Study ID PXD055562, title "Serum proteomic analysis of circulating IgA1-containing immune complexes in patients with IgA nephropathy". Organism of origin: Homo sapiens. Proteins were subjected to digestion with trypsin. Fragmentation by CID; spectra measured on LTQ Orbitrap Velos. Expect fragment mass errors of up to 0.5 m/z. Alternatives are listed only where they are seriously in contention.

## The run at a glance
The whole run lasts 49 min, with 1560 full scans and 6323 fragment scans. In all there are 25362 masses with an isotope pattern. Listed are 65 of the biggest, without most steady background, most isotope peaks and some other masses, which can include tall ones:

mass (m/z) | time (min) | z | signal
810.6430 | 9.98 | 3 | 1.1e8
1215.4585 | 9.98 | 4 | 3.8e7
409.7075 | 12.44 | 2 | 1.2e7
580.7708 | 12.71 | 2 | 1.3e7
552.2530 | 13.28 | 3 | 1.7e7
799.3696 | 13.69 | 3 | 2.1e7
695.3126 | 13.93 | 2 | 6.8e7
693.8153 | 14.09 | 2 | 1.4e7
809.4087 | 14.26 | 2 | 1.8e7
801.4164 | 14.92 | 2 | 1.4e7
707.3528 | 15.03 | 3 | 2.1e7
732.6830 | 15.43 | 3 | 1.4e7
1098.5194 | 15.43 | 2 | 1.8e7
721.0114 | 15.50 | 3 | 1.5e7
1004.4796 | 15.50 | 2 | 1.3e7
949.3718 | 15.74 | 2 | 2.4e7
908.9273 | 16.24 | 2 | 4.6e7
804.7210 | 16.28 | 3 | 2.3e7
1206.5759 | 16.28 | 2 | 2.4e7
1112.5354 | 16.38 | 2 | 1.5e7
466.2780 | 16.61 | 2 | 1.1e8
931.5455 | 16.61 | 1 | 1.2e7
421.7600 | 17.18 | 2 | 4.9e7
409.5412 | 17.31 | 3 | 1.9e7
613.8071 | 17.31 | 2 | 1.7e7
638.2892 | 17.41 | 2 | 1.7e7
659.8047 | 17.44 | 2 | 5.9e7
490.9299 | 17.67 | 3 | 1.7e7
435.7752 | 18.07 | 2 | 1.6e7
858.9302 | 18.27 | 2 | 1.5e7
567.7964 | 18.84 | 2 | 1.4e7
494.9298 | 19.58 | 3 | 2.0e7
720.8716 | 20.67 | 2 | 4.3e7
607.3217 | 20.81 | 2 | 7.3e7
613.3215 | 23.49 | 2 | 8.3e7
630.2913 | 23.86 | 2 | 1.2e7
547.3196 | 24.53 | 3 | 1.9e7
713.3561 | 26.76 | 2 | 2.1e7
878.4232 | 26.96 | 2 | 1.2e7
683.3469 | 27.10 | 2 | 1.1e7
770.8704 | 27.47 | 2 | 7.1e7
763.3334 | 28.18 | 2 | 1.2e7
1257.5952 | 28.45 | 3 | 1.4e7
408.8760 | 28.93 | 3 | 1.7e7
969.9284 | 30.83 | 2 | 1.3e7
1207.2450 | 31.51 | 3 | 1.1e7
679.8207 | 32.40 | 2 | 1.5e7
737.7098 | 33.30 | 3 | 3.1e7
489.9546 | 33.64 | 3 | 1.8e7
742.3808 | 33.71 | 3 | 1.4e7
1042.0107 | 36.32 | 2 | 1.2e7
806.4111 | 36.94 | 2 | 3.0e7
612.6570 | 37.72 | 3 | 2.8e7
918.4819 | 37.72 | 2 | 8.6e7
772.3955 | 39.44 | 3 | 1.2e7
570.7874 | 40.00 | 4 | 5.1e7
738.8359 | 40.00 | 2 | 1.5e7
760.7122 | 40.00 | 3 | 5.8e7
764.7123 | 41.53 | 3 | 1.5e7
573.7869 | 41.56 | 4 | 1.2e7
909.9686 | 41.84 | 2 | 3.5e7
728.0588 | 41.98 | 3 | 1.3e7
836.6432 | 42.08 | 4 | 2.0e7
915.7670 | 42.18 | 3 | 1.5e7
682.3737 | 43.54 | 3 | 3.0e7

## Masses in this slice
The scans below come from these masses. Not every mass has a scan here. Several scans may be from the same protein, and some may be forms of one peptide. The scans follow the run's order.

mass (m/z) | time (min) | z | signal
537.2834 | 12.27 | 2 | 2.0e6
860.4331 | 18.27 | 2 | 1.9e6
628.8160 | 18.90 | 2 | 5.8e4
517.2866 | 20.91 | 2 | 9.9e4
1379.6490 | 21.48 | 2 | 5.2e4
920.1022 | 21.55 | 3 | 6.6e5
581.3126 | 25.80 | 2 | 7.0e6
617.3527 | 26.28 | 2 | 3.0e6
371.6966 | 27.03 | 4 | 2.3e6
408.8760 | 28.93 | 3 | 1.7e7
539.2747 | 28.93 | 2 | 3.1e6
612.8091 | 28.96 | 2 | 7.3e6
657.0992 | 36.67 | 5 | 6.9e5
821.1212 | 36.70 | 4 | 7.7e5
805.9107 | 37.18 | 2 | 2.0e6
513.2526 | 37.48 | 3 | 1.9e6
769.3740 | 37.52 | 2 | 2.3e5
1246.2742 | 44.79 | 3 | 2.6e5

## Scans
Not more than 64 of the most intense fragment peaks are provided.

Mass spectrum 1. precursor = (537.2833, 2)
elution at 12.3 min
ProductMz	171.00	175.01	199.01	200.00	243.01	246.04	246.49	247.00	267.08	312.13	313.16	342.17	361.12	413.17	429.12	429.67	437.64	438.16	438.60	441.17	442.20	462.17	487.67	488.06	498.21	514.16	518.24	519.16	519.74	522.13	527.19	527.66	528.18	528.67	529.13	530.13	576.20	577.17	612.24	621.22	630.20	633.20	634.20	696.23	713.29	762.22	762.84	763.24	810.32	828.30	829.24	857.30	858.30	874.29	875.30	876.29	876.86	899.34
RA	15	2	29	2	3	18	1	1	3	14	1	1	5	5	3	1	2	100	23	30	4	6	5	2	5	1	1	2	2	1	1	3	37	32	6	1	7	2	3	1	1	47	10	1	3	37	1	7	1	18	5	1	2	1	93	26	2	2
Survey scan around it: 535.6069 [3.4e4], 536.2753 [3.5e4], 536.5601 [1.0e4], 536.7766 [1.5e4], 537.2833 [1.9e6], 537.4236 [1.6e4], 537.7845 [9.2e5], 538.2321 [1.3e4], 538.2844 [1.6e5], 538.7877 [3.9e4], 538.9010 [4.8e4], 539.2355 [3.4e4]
Fragment ions: y2 or b3 312.13, y3 413.17, y7-H2O^2 or b8-H2O^2 441.17, parent-H2O^2 528.18, y6 or b7 762.22
Likeliest peptide: SSHLHVTHR
ID confidence: 50%

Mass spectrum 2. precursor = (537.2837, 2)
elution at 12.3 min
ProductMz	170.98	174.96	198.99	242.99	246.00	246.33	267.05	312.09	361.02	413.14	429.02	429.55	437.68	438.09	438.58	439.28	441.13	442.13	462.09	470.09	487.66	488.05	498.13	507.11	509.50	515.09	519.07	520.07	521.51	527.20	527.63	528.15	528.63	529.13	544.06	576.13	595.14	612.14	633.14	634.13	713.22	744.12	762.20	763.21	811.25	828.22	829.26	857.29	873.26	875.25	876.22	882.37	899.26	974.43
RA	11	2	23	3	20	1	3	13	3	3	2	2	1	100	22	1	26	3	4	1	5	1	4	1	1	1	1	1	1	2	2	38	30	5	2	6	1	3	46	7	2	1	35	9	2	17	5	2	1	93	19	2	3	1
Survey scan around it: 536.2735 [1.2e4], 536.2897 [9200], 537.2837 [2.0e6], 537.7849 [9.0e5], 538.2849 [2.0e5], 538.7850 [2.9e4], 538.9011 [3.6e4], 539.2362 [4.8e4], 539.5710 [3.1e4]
Fragment ions: y2 or b3 312.09, y3 413.14, y7-H2O^2 or b8-H2O^2 441.13, parent-H2O^2 528.15, b5-H2O 544.06, y6 or b7 762.20
Likeliest peptide: SSHLHVTHR
ID confidence: 55%

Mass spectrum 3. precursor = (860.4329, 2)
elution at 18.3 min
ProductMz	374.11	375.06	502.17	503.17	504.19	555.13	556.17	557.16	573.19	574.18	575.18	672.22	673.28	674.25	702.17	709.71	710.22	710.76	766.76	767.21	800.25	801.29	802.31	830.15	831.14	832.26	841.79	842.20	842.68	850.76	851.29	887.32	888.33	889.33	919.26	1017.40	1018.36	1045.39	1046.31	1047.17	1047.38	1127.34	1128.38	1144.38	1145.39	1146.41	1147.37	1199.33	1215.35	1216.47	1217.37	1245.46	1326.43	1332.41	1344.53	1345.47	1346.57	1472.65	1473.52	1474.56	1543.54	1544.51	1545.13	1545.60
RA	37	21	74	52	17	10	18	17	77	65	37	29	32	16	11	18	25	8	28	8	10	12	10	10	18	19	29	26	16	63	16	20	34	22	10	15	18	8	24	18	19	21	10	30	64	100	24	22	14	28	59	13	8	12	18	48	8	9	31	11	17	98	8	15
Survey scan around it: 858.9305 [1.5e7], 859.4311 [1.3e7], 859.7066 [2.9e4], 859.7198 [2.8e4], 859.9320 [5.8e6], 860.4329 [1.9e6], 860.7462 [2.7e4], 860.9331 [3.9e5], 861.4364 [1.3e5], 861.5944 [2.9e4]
Fragment ions: y3 or b3 375.06, b6-H2O 556.17, b11^2 573.19, y13^2 or b13^2 673.28, b8 831.14, parent-H2O^2 851.29, y9 or b10 1017.40, b11-H2O 1127.34, b11 1145.39, y10 1146.41, y10 13C 1147.37, b12-NH3 1215.35, y11 1217.37, y13 or b13 1345.47, y14 1473.52, y14 13C 1474.56
Likeliest peptide: M[Oxidation]VQAGAEKDAQSISLR
ID confidence: 90%

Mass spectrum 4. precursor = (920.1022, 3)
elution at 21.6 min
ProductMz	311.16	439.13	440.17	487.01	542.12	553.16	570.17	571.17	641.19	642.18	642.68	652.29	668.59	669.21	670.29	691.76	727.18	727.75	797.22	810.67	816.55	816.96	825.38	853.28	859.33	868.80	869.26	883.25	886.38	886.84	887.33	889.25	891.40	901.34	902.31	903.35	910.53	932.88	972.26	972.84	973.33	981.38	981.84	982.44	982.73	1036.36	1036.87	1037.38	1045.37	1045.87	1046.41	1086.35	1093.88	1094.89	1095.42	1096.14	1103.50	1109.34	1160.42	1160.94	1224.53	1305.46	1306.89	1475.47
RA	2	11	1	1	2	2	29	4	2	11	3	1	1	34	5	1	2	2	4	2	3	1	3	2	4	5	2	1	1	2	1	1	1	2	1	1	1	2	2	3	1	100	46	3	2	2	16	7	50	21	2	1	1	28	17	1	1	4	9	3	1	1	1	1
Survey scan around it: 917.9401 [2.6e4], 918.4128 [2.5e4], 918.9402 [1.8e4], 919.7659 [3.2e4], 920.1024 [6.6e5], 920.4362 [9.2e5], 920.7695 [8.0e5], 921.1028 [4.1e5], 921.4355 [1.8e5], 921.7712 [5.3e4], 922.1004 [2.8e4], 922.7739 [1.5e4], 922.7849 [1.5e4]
Fragment ions: b4 439.13, b4 13C 440.17, b5 570.17, b5 13C 571.17, y12^2 642.18, b6 669.21, b6 13C 670.29, y14^2 727.75, b7 797.22, y16^2 825.38, y8 853.28, y17^2 868.80, y9 981.38, y19^2 981.84, y20-H2O^2 1036.36, y20^2 1045.37, y21^2 1094.89, b10 1109.34, y22^2 1160.42
Likeliest peptide: [Gln->pyro-Glu]-QAQQMVQPQSPVAVSQSKPGCYDNGK
ID confidence: 99%

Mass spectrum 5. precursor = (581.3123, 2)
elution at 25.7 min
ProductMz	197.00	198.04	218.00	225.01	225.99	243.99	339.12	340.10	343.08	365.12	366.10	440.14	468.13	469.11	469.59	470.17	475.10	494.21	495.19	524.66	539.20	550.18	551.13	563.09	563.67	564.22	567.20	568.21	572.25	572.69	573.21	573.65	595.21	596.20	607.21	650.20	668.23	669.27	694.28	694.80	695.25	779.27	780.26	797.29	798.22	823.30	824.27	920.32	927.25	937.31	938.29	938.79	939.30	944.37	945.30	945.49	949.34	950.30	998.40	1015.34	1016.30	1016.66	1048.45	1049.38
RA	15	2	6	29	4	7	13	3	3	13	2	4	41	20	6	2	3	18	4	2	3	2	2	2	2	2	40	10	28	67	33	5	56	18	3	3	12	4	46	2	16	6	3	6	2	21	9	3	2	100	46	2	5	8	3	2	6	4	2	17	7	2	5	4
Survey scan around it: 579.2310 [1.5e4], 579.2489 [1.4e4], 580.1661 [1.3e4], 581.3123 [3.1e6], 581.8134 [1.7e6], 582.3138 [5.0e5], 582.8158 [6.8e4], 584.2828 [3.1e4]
Fragment ions: -
Likeliest peptide: none found

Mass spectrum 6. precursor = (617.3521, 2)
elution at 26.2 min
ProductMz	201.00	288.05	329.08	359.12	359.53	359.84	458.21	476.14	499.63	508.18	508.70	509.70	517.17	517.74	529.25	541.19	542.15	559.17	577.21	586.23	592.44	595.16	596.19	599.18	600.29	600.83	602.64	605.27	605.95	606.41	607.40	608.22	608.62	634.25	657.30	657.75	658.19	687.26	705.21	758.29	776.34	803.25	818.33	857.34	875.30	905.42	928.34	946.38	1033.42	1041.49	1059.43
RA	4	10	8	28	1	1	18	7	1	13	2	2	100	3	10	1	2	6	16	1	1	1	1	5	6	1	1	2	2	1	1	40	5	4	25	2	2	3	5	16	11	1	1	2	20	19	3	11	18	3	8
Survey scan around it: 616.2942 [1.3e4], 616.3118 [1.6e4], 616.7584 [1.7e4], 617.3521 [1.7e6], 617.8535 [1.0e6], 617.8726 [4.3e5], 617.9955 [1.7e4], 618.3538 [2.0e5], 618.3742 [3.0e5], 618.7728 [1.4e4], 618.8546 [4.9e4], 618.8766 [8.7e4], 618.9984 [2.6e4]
Fragment ions: y3 329.08, b3-H2O 359.12, b4-H2O 458.21, b4 476.14, parent-H2O^2 608.22, y8 758.29, y9 857.34, b9 905.42, b11-H2O 1041.49, b11 1059.43
Likeliest peptide: FKTVGITSAPGR
ID confidence: 40%

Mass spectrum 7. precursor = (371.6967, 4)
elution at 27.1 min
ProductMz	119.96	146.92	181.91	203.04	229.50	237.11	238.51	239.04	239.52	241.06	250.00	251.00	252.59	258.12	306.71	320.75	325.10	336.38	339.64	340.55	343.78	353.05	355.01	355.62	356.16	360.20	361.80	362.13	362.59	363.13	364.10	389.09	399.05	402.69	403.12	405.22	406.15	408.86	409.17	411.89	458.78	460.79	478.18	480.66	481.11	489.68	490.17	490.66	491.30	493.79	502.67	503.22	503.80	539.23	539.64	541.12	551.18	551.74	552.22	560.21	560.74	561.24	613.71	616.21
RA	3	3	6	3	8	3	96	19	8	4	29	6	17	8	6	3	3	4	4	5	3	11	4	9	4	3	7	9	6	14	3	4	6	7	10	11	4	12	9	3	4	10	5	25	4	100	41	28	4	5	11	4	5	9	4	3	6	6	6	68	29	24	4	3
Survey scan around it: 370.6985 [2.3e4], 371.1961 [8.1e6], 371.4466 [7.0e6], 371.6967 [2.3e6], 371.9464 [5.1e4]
Fragment ions: Imm-F 119.96, y2 250.00, b4^2 252.59, b2 258.12, y3 363.13, y3 13C 364.10, b6^2 or y10-H2O^3 403.12, b3 405.22, b3 13C 406.15, y10^3 409.17, y4 478.18, y8^2 489.68, b8^2 502.67, y9^2 539.23, b9^2 560.21
Likeliest peptide: TRFVYHLSDLCK selected as M+2
ID confidence: 99%

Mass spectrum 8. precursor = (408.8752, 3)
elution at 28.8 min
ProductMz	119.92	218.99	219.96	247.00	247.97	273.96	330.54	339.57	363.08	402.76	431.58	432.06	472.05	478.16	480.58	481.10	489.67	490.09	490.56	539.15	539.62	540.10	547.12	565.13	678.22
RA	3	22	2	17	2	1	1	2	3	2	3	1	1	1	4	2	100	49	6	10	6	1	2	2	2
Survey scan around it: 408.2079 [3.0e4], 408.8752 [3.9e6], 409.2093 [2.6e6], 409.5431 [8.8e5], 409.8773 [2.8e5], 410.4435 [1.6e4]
Fragment ions: a2 218.99, b2 247.00, y3 363.08, b7^2 431.58, y4 478.16, y8-H2O^2 480.58, y8^2 489.67, y9^2 539.15, y5 565.13, y6 678.22
Likeliest peptide: FVYHLSDLCK
ID confidence: 99%

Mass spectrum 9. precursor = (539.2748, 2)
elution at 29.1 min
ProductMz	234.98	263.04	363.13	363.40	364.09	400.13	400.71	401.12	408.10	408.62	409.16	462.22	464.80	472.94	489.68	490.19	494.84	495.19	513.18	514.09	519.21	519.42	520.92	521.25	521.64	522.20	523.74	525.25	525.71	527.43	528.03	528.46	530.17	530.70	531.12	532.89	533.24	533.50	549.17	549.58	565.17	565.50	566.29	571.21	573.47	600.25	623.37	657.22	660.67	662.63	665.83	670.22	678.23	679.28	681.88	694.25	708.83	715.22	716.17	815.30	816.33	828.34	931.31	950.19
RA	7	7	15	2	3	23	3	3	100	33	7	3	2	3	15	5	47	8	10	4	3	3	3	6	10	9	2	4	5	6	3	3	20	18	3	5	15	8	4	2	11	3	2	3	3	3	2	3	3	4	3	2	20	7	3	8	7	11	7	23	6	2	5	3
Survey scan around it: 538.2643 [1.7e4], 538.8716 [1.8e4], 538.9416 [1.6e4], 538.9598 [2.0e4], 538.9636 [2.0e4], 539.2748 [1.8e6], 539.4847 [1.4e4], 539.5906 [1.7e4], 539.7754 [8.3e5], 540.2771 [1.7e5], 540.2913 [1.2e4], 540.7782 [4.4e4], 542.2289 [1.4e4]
Against scan 8, this peptide measures about 147.07 Da lighter. The two peak together, so the shorter may have broken off the longer in the ion source. Recurring here: scan 8's y3, y5, y6 and y8^2.
Fragment ions: a2 234.98, b2 263.04, y3 363.13, b3 400.13, y7^2 408.10, y8^2 489.68, b4-H2O 495.19, b4 513.18, b4 13C 514.09, parent-H2O^2 530.17, y5 565.17, b5 600.25, y6 678.23, y6 13C 679.28, b6 715.22, b6 13C 716.17, y7 815.30, y7 13C 816.33, b7 828.34, b8 931.31
Likeliest peptide: VYHLSDLCK
ID confidence: 99%

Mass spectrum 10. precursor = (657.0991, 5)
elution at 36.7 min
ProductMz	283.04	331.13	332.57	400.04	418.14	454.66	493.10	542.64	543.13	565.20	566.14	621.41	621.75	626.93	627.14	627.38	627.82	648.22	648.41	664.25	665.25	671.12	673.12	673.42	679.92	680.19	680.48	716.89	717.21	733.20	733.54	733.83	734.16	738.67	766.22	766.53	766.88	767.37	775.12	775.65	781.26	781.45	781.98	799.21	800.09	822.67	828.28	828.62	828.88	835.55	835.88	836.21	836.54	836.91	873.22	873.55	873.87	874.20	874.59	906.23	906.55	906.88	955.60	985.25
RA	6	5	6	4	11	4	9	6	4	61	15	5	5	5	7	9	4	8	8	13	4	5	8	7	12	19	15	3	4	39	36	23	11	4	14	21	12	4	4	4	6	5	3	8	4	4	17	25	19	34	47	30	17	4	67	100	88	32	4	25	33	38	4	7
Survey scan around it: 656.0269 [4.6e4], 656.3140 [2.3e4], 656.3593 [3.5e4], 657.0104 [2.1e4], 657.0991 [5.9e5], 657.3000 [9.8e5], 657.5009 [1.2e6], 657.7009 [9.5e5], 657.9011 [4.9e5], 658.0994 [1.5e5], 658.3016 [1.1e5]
Fragment ions: y3 331.13, y4 418.14, y5 565.20, y5 13C 566.14, y6 664.25, y6 13C 665.25, b6 671.12, y19^3 733.54, y20^3 766.53, b7 799.21, b7 13C 800.09, y21^3 828.62, b21^3 835.88, b22^3 873.55, b23^3 906.55, b8 985.25
Likeliest peptide: SPCYGYQWVSEEHEEAHHTAYLVFSPSK
ID confidence: 90%

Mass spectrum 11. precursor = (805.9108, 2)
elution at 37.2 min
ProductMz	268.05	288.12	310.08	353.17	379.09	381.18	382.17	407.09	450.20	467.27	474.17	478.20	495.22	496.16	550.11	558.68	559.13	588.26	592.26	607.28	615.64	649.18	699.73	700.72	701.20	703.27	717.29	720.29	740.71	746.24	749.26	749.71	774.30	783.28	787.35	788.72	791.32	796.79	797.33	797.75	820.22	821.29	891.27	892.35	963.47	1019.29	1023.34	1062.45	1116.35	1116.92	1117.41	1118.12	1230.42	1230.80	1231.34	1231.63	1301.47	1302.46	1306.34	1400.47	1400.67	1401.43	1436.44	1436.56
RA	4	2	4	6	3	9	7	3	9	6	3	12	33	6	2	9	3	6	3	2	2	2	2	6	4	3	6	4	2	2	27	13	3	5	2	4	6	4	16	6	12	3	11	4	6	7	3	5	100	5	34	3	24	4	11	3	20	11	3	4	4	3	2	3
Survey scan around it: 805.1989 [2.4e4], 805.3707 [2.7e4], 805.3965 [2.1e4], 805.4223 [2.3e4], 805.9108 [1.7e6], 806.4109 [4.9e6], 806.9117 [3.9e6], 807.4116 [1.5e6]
Fragment ions: y2 288.12, b3 310.08, a4 353.17, b4 381.18, a5 467.27, y3 474.17, b5-NH3 478.20, b5 495.22, b5 13C 496.16, y9^2 558.68, y4 588.26, b6 592.26, y10^2 615.64, y12^2 700.72, b7-NH3 703.27, y5 717.29, b7 720.29, y13^2 749.26, b8-NH3 774.30, b8 791.32, parent-H2O^2 796.79, y6 820.22, y6 13C 821.29, y7 891.27, y7 13C 892.35, y8 1019.29, b10 1023.34, y9 1116.35, y10 1230.42, y11 1301.47, y11 13C 1302.46, y12 1400.47, b13 1436.56
Likeliest peptide: LPVANPQACENWLR
ID confidence: 99%

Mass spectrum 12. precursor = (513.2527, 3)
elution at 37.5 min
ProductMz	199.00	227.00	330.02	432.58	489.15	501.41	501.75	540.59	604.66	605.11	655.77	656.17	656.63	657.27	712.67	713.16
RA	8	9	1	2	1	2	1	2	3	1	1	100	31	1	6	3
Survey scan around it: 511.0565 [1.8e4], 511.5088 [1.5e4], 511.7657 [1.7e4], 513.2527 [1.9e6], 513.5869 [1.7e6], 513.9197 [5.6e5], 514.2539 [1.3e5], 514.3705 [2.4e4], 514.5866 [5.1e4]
Fragment ions: a2 199.00, b2 227.00, y11^2 604.66, y12^2 656.17, y13^2 712.67
Likeliest peptide: LLCQCLGFGSGHFR
ID confidence: 90%

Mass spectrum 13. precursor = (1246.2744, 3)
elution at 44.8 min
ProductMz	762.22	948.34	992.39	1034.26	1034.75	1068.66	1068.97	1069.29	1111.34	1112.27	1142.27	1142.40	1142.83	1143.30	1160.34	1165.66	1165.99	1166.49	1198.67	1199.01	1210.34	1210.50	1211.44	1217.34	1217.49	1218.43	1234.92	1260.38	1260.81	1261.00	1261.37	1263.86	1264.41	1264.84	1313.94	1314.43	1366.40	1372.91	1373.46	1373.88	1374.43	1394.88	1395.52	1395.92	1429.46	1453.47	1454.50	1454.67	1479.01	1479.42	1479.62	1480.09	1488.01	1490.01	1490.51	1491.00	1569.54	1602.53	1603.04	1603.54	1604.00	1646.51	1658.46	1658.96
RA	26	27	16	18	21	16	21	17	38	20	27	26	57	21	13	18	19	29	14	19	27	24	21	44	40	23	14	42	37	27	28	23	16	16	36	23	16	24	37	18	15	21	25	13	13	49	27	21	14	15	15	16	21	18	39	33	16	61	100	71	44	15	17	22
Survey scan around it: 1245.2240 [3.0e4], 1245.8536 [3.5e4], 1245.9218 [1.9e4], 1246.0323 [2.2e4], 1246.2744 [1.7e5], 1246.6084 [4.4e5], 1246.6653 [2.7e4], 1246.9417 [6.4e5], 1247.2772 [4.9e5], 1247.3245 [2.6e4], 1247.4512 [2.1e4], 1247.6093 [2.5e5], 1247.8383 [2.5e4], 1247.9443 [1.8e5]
Fragment ions: y6 762.22, y8 948.34, b9 992.39, b19^2 1034.75, y29^3 1068.97, y9 1111.34, y9 13C 1112.27, b21^2 1142.83, y31^3 1165.99, y32^3 1199.01, y10 1210.34, b11 1217.34, y23^2 1260.38, b24^2 1263.86, b25^2 1313.94, b12 1314.43, y12 1366.40, y25^2 1373.46, b26^2 1395.52, y13 1453.47, y13 13C 1454.50, b28^2 1488.01, y27^2 1490.01, y29^2 1603.04, b31^2 1646.51
Likeliest peptide: AAVYQPQPHPQPPPYGHCVTDSGVVYSVGMQWLK
ID confidence: 90%

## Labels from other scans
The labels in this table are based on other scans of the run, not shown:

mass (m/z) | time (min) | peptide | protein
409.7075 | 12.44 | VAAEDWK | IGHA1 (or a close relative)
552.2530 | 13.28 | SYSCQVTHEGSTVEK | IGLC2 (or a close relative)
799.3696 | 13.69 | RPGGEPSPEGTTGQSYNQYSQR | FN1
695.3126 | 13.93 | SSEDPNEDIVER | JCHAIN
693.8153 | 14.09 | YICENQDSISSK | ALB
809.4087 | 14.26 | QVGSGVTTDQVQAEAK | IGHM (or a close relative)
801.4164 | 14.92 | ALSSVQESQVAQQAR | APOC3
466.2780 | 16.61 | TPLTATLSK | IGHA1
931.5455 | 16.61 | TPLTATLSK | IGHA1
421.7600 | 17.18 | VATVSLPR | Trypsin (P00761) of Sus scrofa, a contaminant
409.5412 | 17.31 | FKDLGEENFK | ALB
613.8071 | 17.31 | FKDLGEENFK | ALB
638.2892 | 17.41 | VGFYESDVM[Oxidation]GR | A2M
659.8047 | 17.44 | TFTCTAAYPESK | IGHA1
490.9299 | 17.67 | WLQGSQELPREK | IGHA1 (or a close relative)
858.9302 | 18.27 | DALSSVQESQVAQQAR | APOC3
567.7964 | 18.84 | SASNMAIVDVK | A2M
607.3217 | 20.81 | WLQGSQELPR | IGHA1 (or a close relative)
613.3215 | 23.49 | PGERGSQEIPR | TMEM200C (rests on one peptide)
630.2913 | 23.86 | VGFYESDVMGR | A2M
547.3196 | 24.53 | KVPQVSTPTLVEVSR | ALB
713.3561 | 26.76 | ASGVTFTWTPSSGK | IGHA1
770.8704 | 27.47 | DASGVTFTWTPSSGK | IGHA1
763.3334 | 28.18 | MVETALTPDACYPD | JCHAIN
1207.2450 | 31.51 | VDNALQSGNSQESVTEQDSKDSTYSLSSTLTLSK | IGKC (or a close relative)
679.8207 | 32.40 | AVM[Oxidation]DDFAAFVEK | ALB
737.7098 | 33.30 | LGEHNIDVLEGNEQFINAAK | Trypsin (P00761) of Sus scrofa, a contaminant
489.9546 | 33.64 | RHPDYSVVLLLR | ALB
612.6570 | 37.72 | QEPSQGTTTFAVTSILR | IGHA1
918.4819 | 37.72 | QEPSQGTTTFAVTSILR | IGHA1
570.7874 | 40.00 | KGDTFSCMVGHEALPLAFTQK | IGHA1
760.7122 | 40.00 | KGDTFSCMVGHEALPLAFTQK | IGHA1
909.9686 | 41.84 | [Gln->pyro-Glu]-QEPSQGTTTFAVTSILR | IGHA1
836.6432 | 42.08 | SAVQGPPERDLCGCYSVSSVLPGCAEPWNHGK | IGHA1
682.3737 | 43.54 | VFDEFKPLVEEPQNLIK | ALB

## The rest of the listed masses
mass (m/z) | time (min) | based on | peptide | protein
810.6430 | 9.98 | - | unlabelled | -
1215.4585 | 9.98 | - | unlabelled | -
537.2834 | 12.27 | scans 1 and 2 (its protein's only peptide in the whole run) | SSHLHVTHR (uncertain) | DENND3, if the peptide is right (rests on one peptide)
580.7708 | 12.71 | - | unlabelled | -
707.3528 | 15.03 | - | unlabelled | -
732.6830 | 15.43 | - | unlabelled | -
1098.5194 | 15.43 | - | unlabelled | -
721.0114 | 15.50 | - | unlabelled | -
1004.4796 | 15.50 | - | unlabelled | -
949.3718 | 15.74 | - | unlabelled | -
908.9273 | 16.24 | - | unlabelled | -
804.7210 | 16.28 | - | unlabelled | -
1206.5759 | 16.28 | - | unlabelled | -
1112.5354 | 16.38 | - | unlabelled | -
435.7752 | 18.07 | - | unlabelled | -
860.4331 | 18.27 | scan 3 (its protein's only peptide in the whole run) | M[Oxidation]VQAGAEKDAQSISLR | PARG (rests on one peptide)
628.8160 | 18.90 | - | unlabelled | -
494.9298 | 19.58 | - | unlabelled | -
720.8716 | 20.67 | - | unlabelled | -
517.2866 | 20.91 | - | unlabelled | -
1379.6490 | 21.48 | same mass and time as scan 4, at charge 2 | [Gln->pyro-Glu]-QAQQMVQPQSPVAVSQSKPGCYDNGK | FN1
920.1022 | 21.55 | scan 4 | [Gln->pyro-Glu]-QAQQMVQPQSPVAVSQSKPGCYDNGK | FN1
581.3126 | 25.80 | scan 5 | unlabelled | -
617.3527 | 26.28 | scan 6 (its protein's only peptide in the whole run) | FKTVGITSAPGR (only a guess) | MUC19, if the peptide is right (rests on one peptide)
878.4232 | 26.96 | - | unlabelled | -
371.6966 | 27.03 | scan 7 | TRFVYHLSDLCK selected as M+2 | JCHAIN
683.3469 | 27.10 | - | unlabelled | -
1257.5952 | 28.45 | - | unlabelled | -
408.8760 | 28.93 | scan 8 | FVYHLSDLCK | JCHAIN
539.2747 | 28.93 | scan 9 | VYHLSDLCK | JCHAIN
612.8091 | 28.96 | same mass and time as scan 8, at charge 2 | FVYHLSDLCK | JCHAIN
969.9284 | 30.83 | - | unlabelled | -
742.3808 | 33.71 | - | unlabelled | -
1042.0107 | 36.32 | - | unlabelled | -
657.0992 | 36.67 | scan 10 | SPCYGYQWVSEEHEEAHHTAYLVFSPSK | A2M
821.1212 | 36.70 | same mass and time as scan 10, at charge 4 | SPCYGYQWVSEEHEEAHHTAYLVFSPSK | A2M
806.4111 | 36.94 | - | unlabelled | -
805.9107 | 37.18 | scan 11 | LPVANPQACENWLR | C1R
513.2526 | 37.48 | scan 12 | LLCQCLGFGSGHFR | FN1
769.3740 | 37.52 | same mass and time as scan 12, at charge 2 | LLCQCLGFGSGHFR | FN1
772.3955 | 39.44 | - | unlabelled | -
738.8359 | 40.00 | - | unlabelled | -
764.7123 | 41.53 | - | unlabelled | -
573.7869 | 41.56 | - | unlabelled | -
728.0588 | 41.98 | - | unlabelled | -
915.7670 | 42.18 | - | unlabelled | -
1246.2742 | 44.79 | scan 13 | AAVYQPQPHPQPPPYGHCVTDSGVVYSVGMQWLK | FN1

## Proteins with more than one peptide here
- Scans 4, 12 and 13: 3 peptides of Fibronectin (FN1, P02751). These scans cover residues 32-57, 291-324 and 2322-2335 of its 2477 residues.
- Scans 7, 8 and 9: 3 peptides of Immunoglobulin J chain (JCHAIN, P01591). These scans cover residues 81-92 of its 159 residues.